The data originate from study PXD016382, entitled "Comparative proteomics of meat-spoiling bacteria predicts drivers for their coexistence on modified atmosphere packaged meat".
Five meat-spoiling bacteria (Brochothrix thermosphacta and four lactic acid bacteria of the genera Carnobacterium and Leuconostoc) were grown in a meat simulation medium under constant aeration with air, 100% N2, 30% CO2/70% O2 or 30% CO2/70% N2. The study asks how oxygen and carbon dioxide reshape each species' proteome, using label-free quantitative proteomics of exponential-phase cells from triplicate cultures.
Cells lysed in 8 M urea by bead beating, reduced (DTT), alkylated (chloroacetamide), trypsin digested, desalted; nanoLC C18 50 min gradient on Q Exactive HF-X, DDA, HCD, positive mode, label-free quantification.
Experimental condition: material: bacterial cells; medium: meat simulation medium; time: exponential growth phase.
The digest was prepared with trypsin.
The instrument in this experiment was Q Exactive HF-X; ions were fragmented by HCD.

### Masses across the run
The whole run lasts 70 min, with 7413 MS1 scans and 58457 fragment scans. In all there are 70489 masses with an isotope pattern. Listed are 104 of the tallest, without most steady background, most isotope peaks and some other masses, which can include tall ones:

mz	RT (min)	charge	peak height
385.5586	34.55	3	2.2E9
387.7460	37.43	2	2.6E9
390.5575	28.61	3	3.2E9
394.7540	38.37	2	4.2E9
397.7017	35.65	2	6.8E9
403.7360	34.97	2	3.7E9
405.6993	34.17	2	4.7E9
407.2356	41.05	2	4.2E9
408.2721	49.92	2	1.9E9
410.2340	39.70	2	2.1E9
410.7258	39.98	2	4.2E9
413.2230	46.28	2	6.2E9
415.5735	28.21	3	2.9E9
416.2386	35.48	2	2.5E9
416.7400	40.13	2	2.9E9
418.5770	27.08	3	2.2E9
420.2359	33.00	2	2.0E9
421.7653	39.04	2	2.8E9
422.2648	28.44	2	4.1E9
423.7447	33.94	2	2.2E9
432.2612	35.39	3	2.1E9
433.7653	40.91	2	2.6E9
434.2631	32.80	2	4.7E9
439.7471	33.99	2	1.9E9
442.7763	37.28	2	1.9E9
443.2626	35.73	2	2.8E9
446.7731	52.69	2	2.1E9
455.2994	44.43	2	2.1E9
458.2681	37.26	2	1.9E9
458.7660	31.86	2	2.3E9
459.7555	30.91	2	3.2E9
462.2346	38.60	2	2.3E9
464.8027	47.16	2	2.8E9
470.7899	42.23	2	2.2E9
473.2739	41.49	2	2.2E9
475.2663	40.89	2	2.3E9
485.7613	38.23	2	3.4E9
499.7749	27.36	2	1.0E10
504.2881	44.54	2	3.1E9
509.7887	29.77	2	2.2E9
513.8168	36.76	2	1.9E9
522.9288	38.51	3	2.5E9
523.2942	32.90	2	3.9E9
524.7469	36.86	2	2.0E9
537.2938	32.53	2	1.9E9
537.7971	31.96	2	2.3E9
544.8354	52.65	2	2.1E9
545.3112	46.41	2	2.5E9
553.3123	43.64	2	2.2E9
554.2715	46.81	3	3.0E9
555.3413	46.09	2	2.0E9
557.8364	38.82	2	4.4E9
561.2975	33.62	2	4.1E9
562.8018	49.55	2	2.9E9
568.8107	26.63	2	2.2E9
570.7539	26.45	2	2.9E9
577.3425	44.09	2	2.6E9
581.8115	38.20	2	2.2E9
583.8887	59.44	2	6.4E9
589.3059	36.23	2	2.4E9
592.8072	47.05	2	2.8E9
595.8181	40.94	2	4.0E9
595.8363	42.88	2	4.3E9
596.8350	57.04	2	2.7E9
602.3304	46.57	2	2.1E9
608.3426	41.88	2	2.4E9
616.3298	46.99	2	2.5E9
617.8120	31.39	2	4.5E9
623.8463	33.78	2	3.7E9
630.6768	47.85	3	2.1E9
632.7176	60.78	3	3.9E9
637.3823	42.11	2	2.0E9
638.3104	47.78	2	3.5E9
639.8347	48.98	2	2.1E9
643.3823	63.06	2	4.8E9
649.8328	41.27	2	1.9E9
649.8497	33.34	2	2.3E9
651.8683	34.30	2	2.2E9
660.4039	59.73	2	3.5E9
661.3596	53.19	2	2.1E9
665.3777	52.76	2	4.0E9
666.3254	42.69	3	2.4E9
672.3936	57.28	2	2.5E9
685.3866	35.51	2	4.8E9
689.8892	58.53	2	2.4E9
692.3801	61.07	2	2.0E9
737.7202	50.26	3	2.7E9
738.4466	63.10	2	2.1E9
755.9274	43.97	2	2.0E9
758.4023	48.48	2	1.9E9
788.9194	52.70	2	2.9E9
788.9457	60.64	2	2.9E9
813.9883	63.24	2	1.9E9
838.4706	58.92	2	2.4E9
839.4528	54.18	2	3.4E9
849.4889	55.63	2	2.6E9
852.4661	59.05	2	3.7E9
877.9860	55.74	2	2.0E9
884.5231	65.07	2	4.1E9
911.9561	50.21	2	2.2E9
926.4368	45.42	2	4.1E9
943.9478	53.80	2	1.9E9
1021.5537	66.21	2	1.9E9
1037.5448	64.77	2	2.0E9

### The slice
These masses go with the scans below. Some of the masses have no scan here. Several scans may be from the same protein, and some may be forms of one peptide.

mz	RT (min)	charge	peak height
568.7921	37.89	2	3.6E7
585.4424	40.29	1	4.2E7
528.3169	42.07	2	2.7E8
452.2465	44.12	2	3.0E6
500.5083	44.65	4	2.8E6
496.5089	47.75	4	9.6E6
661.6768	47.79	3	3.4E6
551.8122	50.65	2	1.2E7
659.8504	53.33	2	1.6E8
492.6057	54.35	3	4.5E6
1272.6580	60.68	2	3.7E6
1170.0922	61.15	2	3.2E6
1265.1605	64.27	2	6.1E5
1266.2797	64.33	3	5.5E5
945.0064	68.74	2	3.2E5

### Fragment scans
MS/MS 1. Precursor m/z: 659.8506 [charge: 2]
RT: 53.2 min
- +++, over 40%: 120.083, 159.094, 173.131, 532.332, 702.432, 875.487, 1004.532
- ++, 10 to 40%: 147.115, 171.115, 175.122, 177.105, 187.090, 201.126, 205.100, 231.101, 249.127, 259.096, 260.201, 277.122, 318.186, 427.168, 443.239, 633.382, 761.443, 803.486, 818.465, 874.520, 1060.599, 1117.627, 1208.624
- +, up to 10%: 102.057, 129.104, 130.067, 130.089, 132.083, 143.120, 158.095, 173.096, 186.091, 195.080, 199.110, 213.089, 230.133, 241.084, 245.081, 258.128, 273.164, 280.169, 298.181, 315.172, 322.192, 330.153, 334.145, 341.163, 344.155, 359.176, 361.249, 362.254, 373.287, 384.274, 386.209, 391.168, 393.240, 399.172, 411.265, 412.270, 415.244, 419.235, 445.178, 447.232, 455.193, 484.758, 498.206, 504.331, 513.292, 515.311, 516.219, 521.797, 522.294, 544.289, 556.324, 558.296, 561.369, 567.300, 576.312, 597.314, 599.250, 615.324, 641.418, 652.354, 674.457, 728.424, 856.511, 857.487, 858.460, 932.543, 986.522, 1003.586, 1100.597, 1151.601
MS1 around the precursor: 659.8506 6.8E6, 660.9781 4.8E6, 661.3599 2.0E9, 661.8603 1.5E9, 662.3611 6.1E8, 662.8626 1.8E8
Shortlist:
* EEWATPTMIIK (99%)
Source protein: D-alanyl carrier protein (dltC, A0A1D2LEP9)
Labelled peaks: {"102.057": "a1", "129.104": "y1-H2O", "130.089": "y1-NH3", "147.115": "y1", "159.094": "immonium W", "231.101": "a2", "241.084": "b2-H2O", "259.096": "b2", "260.201": "y2", "330.153": "internal PTM", "359.176": "internal WAT", "373.287": "y3", "393.240": "y7-H2O++", "427.168": "b3-H2O", "443.239": "internal PTMI", "445.178": "b3", "498.206": "b4-H2O", "504.331": "y4", "516.219": "b4", "521.797": "y9-H2O++", "522.294": "y9-NH3++", "556.324": "internal PTMII", "599.250": "b5-H2O", "702.432": "y6", "803.486": "y7", "856.511": "y8-H2O", "857.487": "y8-NH3", "874.520": "y8", "1060.599": "y9"}
Probably mixed in: SINAEEISTIIK (2+, m/z 659.38): b2 201.126, b3 315.172, b4 386.209, y5 561.369, y6 674.457, y8 932.543, y9 1003.586, y10 1117.627

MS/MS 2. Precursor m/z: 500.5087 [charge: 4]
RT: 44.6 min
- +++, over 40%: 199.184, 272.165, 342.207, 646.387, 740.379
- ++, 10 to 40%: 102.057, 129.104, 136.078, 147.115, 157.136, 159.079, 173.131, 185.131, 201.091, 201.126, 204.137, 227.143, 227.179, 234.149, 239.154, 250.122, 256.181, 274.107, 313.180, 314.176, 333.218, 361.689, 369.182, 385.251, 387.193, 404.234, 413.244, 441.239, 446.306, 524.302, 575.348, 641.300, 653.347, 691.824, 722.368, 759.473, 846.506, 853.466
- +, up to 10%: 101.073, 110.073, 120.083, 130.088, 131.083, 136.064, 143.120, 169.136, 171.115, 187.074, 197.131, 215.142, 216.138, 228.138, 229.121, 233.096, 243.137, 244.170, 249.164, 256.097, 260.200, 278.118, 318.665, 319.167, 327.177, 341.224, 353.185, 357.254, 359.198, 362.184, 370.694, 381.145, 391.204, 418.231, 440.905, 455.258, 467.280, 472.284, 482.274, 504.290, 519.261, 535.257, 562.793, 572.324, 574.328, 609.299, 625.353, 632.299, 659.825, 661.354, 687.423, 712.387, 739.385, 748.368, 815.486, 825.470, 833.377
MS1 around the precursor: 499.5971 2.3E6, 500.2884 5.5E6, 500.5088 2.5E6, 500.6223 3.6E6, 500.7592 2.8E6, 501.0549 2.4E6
Shortlist:
* LLNYITPDHVHVMM[Oxidation]N[Deamidated]GK (45%)
* LLNYITPDHVHVM[Oxidation]MN[Deamidated]GK (40%)
Positional isomers that this scan does not fully resolve.
Source protein: Fe-S cluster assembly ATPase SufC (sufC, A0A291KH10)
Labelled peaks for the first candidate: {"110.073": "immonium H", "129.104": "y1-H2O", "130.088": "y1-NH3", "136.078": "immonium Y", "147.115": "y1", "199.184": "a2", "204.137": "y2", "227.179": "b2", "319.167": "y3", "341.224": "b3", "504.290": "b4", "535.257": "y9++", "609.299": "y11-CH4SO++", "632.299": "y11-H2O++", "641.300": "y11++", "659.825": "y12-CH4SO++", "691.824": "y12++", "748.368": "y13++", "815.486": "b7", "833.377": "y7"}

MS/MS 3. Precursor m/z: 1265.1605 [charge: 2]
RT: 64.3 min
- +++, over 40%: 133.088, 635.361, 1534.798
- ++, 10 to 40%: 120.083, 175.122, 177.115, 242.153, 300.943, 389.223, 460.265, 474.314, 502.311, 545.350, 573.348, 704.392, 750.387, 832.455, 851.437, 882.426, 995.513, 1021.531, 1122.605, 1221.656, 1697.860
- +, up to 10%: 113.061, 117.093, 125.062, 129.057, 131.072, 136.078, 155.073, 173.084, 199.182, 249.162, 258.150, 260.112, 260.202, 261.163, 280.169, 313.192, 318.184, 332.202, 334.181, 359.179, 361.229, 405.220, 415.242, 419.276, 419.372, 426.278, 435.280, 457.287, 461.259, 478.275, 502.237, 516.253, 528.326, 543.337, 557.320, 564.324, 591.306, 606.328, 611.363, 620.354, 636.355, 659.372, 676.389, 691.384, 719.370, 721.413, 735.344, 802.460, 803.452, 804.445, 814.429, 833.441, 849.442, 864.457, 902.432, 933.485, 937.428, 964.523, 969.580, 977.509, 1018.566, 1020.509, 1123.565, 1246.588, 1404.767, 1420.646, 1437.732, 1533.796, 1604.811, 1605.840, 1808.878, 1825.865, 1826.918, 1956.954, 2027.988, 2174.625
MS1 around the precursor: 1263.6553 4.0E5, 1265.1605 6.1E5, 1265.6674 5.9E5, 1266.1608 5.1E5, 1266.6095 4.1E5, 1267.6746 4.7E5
Shortlist:
* AGLFLAMQYPSEVTGITN[Deamidated]AEFIR (99%)
Source protein: Fe-S cluster assembly ATPase SufC (sufC, A0A291KH10)
Labelled peaks: {"120.083": "immonium F", "136.078": "immonium Y", "175.122": "y1", "242.153": "b3", "258.150": "internal VTG", "260.112": "internal MQ", "261.163": "internal LF", "318.184": "internal GLF", "332.202": "internal FLA", "361.229": "a4", "389.223": "b4", "435.280": "y3", "474.314": "a5", "502.311": "b5", "545.350": "a6", "564.324": "y4", "573.348": "b6", "635.361": "y5", "676.389": "a7", "704.392": "b7", "719.370": "y13++", "750.387": "y6", "814.429": "b8-H2O", "832.455": "b8", "833.441": "y7-H2O", "849.442": "y15++", "851.437": "y7", "964.523": "y8", "977.509": "b9-H2O", "995.513": "b9", "1021.531": "y9", "1122.605": "y10", "1221.656": "y11", "1437.732": "y13", "1534.798": "y14", "1697.860": "y15", "1808.878": "y16-NH3", "1956.954": "y17", "2027.988": "y18"}

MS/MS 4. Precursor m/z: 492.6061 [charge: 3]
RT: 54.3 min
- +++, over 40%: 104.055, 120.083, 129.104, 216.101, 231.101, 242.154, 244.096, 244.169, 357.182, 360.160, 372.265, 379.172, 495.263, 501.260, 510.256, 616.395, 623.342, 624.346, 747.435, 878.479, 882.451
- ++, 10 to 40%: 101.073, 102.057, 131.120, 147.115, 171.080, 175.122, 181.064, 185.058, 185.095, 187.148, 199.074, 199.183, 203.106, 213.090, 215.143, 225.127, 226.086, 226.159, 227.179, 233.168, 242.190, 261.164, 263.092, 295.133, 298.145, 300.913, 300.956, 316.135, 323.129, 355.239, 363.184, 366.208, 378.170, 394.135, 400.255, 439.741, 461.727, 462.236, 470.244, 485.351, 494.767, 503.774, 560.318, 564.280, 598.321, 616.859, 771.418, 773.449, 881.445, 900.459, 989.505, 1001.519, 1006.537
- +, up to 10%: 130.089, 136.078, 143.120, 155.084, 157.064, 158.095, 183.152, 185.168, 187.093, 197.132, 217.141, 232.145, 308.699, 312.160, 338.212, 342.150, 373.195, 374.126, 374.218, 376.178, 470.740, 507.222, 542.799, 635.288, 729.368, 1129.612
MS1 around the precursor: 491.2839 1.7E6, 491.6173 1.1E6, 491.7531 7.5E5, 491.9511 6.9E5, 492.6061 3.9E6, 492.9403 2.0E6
Shortlist:
* NEILQMMMIKPK (99%)
Source protein: Fe-S cluster assembly ATPase SufC (sufC, A0A291KH10)
Labelled peaks: {"101.073": "immonium Q", "102.057": "immonium E", "104.055": "immonium M", "129.104": "y1-H2O", "130.089": "y1-NH3", "147.115": "y1", "216.101": "a2", "226.086": "b2-H2O", "226.159": "y2-H2O", "244.096": "b2", "244.169": "y2", "308.699": "y5++", "355.239": "y3-NH3", "357.182": "b3", "372.265": "y3", "373.195": "internal LQM", "374.218": "y6++", "376.178": "internal MMI", "394.135": "internal MMM", "439.741": "y7++", "485.351": "y4", "495.263": "y8-NH3++", "503.774": "y8++", "507.222": "internal MMMI", "560.318": "y9++", "598.321": "b5", "616.395": "y5", "616.859": "y10++", "729.368": "b6", "747.435": "y6", "878.479": "y7", "989.505": "y8-NH3", "1006.537": "y8"}

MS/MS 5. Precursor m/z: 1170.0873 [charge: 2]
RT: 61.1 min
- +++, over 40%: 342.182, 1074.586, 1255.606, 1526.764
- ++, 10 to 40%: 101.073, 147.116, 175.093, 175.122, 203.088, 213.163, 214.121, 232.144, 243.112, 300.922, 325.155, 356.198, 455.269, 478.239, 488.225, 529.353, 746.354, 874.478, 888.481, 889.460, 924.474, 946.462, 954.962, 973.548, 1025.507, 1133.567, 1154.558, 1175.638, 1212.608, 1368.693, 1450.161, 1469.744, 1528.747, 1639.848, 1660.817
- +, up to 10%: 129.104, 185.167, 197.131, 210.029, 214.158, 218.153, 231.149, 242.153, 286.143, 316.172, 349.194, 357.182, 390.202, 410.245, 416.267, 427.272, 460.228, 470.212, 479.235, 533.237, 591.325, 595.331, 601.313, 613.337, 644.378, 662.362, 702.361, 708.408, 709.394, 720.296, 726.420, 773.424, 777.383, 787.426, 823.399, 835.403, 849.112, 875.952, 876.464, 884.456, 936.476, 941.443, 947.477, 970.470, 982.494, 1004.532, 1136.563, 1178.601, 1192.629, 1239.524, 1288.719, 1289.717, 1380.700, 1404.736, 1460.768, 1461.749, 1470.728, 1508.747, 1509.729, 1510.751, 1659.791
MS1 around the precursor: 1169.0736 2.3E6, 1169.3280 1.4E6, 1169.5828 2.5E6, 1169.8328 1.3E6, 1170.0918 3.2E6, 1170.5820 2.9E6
Shortlist: no reliable match

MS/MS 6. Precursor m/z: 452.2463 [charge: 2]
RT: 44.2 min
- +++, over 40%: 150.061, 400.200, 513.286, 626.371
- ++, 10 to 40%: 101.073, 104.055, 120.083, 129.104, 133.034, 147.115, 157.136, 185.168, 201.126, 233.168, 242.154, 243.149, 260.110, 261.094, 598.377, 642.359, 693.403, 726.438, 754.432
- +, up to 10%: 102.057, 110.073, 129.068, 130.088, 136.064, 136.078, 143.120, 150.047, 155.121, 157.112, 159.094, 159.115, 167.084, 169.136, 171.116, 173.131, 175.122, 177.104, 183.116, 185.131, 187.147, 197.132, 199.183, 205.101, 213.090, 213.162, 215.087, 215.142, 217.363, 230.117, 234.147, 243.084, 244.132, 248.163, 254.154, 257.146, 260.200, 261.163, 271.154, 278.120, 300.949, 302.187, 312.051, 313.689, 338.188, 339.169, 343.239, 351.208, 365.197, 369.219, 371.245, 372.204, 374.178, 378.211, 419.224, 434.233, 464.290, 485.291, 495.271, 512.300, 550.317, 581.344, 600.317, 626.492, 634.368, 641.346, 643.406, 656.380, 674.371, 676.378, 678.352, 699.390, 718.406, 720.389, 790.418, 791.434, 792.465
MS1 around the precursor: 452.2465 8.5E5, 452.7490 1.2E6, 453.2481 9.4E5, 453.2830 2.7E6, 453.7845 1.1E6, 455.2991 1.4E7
Shortlist:
* RNEILQM (95%)
Source protein: Fe-S cluster assembly ATPase SufC (sufC, A0A291KH10)
Labelled peaks: {"101.073": "immonium Q", "102.057": "immonium E", "104.055": "immonium M", "150.061": "y1", "242.154": "internal LQ", "257.146": "b4++", "260.110": "y2-H2O", "261.094": "y2-NH3", "271.154": "b2", "278.120": "y2", "313.689": "b5++", "372.204": "a3", "374.178": "y3-NH3", "400.200": "b3", "485.291": "a4", "495.271": "b4-H2O", "513.286": "b4", "598.377": "a5", "626.371": "b5", "726.438": "a6", "754.432": "b6"}

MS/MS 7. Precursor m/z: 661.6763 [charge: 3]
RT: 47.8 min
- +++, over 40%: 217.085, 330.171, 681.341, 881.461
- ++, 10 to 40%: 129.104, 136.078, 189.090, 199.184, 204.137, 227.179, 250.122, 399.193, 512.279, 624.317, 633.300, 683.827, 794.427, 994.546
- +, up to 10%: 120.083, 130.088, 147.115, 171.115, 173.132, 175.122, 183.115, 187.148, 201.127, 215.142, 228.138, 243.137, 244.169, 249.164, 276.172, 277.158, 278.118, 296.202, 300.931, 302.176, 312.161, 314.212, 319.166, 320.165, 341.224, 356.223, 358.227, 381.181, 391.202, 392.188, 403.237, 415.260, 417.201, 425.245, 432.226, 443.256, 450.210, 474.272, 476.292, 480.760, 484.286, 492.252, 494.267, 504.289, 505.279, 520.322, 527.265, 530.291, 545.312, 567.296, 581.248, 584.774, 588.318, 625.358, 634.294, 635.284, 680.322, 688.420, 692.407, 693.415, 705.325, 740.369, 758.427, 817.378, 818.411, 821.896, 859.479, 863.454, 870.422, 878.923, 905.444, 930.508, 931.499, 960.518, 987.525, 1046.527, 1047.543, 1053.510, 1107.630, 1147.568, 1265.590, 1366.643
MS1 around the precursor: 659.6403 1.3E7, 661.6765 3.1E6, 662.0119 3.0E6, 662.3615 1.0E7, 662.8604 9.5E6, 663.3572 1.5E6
Shortlist:
* LLNYITPDHVHVMMN[Deamidated]GK (98%)
Source protein: Fe-S cluster assembly ATPase SufC (sufC, A0A291KH10)
Labelled peaks: {"129.104": "y1-H2O", "130.088": "y1-NH3", "136.078": "immonium Y", "147.115": "y1", "199.184": "a2", "204.137": "y2", "227.179": "b2", "319.166": "y3", "341.224": "b3", "450.210": "y4", "476.292": "a4", "504.289": "b4", "527.265": "y9++", "581.248": "y5", "584.774": "y10++", "633.300": "y11++", "680.322": "y6", "683.827": "y12++", "740.369": "y13++", "817.378": "y7", "821.896": "y14++", "878.923": "y15++", "930.508": "b8", "1053.510": "y9", "1265.590": "y11", "1366.643": "y12"}

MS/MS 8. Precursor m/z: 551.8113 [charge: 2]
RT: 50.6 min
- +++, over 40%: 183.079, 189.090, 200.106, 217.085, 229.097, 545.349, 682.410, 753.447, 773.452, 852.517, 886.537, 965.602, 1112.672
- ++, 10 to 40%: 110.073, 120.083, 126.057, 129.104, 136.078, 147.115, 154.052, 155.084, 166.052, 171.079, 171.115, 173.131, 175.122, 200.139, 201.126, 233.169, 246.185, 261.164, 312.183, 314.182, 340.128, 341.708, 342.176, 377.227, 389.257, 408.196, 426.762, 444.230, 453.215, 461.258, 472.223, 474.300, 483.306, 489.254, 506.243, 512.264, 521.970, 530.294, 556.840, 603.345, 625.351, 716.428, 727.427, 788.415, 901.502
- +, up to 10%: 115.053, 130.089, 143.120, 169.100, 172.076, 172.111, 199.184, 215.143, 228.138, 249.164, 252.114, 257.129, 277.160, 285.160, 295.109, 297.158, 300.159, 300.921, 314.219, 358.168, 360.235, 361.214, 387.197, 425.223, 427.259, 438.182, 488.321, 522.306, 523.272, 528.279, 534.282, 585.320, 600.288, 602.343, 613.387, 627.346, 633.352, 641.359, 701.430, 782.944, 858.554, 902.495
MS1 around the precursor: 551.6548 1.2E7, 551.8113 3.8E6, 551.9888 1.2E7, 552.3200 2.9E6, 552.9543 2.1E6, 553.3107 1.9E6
Shortlist:
* SELGIELDVK (99%)
Source protein: Fe-S cluster assembly ATPase SufC (sufC, A0A291KH10)
Labelled peaks: {"129.104": "y1-H2O", "130.089": "y1-NH3", "147.115": "y1", "189.090": "a2", "217.085": "b2", "246.185": "y2", "361.214": "y3", "387.197": "b4", "474.300": "y4", "603.345": "y5", "716.428": "y6", "773.452": "y7", "886.537": "y8"}

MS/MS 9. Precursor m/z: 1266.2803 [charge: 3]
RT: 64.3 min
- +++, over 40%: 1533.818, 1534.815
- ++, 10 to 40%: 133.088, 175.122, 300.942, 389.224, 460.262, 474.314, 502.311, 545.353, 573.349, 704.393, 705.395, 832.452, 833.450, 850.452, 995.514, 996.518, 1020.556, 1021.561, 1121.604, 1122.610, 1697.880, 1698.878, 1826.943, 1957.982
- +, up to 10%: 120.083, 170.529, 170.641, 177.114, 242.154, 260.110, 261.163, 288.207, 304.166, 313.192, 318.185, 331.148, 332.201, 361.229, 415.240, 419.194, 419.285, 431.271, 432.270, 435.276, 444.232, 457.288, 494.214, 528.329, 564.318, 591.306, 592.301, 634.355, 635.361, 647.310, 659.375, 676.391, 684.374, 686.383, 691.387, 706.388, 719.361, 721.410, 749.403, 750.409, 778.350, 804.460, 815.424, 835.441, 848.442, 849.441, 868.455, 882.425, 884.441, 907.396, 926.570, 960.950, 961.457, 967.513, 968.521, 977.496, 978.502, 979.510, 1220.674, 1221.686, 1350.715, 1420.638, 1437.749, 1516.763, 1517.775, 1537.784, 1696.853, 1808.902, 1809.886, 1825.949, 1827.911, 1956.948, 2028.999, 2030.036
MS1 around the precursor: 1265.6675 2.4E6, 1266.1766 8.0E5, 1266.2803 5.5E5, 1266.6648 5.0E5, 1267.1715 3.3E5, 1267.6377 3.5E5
Shortlist:
* STLSSAVMGHPSYEVTSGEILLDGEDVLEMEVDER at M+2 (60%)
Source protein: Fe-S cluster assembly ATPase SufC (sufC, A0A291KH10), if the peptide is right
Labelled peaks: {"175.122": "y1", "304.166": "y2", "419.194": "y3", "647.310": "y5", "778.350": "y6", "907.396": "y7", "960.950": "b19++", "961.457": "b19++ isotope", "1420.638": "y12"}

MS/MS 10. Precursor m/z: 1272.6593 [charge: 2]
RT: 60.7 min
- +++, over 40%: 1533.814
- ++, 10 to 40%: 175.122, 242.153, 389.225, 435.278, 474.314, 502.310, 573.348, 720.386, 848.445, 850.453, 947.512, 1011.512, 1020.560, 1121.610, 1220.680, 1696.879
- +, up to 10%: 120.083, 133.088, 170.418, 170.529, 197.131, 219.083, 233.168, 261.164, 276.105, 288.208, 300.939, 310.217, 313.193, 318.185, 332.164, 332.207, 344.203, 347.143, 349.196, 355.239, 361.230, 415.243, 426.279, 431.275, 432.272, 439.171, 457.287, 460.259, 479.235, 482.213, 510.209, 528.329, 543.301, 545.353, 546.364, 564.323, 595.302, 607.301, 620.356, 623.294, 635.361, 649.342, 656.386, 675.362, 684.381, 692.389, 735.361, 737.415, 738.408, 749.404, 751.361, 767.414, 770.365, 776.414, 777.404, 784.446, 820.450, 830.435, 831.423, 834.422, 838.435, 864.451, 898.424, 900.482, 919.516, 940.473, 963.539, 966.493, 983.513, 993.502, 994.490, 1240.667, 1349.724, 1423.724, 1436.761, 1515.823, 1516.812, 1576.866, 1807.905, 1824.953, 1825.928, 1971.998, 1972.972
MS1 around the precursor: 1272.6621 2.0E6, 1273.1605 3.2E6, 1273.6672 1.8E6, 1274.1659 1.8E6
Against scan 3, this peptide measures about 15.00 Da heavier. The peaks in common include that scan's b3, b4, b5, b6, y1, y3, y4 and y5.
Shortlist:
* AGLFLAM[Oxidation]QYPSEVTGITNAEFIR (99%)
Source protein: Fe-S cluster assembly ATPase SufC (sufC, A0A291KH10)
Labelled peaks: {"120.083": "immonium F", "175.122": "y1", "219.083": "internal AM[Oxidation]", "233.168": "internal LF-CO", "242.153": "b3", "261.164": "internal LF", "276.105": "internal M[Oxidation]Q", "288.208": "y2", "318.185": "internal GLF", "347.143": "internal AM[Oxidation]Q", "361.230": "a4", "389.225": "b4", "435.278": "y3", "439.171": "internal M[Oxidation]QY", "474.314": "a5", "502.310": "b5", "510.209": "internal AM[Oxidation]QY", "545.353": "a6", "564.323": "y4", "573.348": "b6", "635.361": "y5", "656.386": "b7-CH4SO", "675.362": "y12++", "692.389": "a7", "720.386": "b7", "749.404": "y6", "767.414": "y14++", "784.446": "b8-CH4SO", "820.450": "a8", "830.435": "b8-H2O", "831.423": "b8-NH3", "848.445": "b8", "850.453": "y7", "947.512": "b9-CH4SO", "963.539": "y8", "983.513": "a9", "993.502": "b9-H2O", "994.490": "b9-NH3", "1011.512": "b9", "1020.560": "y9", "1121.610": "y10", "1220.680": "y11", "1240.667": "p-CH4SO++", "1349.724": "y12", "1423.724": "b13", "1436.761": "y13", "1533.814": "y14", "1696.879": "y15", "1807.905": "y16-NH3", "1824.953": "y16"}

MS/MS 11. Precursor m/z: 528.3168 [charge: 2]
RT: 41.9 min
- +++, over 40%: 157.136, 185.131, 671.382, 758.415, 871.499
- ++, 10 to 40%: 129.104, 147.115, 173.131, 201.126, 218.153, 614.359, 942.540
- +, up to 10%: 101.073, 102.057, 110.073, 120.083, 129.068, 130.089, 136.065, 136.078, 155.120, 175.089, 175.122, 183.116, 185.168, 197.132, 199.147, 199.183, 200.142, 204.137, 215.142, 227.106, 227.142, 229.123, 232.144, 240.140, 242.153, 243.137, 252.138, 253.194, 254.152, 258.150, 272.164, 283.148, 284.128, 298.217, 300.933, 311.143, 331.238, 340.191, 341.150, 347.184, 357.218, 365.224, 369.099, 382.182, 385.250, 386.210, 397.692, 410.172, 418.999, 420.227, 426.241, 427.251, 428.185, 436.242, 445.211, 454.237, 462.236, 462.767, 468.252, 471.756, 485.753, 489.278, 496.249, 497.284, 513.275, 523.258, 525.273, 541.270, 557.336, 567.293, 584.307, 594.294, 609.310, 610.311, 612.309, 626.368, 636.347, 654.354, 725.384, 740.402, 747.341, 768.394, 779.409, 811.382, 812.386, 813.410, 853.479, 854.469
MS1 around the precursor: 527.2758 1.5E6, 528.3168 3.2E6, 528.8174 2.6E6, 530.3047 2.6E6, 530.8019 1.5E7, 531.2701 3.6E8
Shortlist:
* IALSGGPELAK (99%)
Source protein: Fe-S cluster assembly ATPase SufC (sufC, A0A291KH10)
Labelled peaks: {"102.057": "immonium E", "129.104": "y1-H2O", "130.089": "y1-NH3", "147.115": "y1", "157.136": "a2", "185.131": "b2", "200.142": "y2-H2O", "201.126": "y2-NH3", "215.142": "internal EL-CO", "218.153": "y2", "227.106": "internal PE", "240.140": "internal LSG-H2O", "243.137": "internal EL", "254.152": "internal ALS-H2O", "258.150": "internal LSG", "272.164": "internal ALS", "284.128": "internal GPE", "298.217": "b3", "331.238": "y3", "340.191": "internal PEL", "341.150": "internal GGPE", "385.250": "b4", "427.251": "y9-H2O++", "462.767": "y10-H2O++", "557.336": "y5", "614.359": "y6", "654.354": "y7-NH3", "671.382": "y7", "740.402": "y8-H2O", "758.415": "y8", "854.469": "y9-NH3", "871.499": "y9", "942.540": "y10"}

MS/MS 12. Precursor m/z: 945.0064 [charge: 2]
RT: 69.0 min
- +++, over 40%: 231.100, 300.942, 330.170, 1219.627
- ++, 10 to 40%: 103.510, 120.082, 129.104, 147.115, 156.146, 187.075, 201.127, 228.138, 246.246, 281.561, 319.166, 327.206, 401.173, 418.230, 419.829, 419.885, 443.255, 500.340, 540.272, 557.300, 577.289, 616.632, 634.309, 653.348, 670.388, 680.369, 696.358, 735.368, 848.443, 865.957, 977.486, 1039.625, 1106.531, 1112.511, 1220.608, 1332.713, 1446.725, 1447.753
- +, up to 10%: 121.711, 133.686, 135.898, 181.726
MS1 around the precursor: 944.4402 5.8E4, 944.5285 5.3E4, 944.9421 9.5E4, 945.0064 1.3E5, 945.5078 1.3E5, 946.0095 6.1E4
Shortlist:
* TEVLNILEELTGSDEVK (99%)
Source protein: D-alanyl carrier protein (dltC, A0A1D2LEP9)
Labelled peaks: {"129.104": "y1-H2O", "147.115": "y1", "228.138": "internal LN", "231.100": "b2", "327.206": "internal VLN", "330.170": "b3", "443.255": "b4", "540.272": "b5-NH3", "557.300": "b5", "577.289": "y5", "634.309": "y6", "653.348": "b6-NH3", "670.388": "b6", "735.368": "y7", "848.443": "y8", "977.486": "y9", "1106.531": "y10", "1219.627": "y11", "1332.713": "y12", "1446.725": "y13"}

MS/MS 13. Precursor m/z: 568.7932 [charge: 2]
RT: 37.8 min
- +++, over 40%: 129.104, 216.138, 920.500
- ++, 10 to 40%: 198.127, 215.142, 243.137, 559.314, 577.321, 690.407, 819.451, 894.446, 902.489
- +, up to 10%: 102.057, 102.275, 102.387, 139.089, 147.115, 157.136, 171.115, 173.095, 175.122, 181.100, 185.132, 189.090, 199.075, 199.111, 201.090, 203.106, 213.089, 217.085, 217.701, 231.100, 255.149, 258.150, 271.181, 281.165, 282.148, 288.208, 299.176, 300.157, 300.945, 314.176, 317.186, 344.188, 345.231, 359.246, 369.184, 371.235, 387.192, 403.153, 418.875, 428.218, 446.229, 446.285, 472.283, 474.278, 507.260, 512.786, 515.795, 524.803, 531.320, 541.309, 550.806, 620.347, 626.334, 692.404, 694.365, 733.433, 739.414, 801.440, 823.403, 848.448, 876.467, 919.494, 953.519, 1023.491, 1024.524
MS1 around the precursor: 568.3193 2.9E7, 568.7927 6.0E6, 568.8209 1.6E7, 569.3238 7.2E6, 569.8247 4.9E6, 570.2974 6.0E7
Shortlist:
* LEAEGYEGIR (90%)
Source protein: Fe-S cluster assembly ATPase SufC (sufC, A0A291KH10)
Labelled peaks: {"102.057": "immonium E", "175.122": "y1", "215.142": "a2", "243.137": "b2", "271.181": "y2-NH3", "288.208": "y2", "314.176": "b3", "345.231": "y3", "474.278": "y4", "694.365": "y6", "823.403": "y7", "894.446": "y8", "1023.491": "y9"}
Probably mixed in: SKTEIMSALR (2+, m/z 568.32): b2 216.138, b3 317.186, y3 359.246, b4 446.229, b5 559.314, y5 577.321, y6 690.407, y7 819.451, y8 920.500

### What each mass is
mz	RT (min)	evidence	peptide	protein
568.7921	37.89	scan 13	LEAEGYEGIR	sufC
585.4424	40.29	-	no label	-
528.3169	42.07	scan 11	IALSGGPELAK	sufC
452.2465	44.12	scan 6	RNEILQM	sufC
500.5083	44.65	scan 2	LLNYITPDHVHVMM[Oxidation]N[Deamidated]GK (site uncertain)	sufC
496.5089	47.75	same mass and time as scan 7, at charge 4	LLNYITPDHVHVMMN[Deamidated]GK	sufC
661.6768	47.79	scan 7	LLNYITPDHVHVMMN[Deamidated]GK	sufC
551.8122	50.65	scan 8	SELGIELDVK	sufC
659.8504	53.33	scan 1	EEWATPTMIIK	dltC
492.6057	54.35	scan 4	NEILQMMMIKPK	sufC
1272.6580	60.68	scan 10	AGLFLAM[Oxidation]QYPSEVTGITNAEFIR	sufC
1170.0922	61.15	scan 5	no label	-
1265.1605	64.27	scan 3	AGLFLAMQYPSEVTGITN[Deamidated]AEFIR	sufC
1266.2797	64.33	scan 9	STLSSAVMGHPSYEVTSGEILLDGEDVLEMEVDER at M+2 (uncertain)	sufC, if the peptide is right
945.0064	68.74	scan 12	TEVLNILEELTGSDEVK	dltC

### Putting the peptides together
- Scans 1 and 12: 2 peptides of D-alanyl carrier protein (dltC, A0A1D2LEP9). These scans cover residues 5-21 and 62-72 of its 78 residues.
- Scans 2, 3, 4, 6, 7, 8, 10, 11 and 13: 7 peptides of Fe-S cluster assembly ATPase SufC (sufC, A0A291KH10). These scans cover residues 82-104, 155-167, 209-236 and 238-257 of its 262 residues. Scan 9 may belong here too.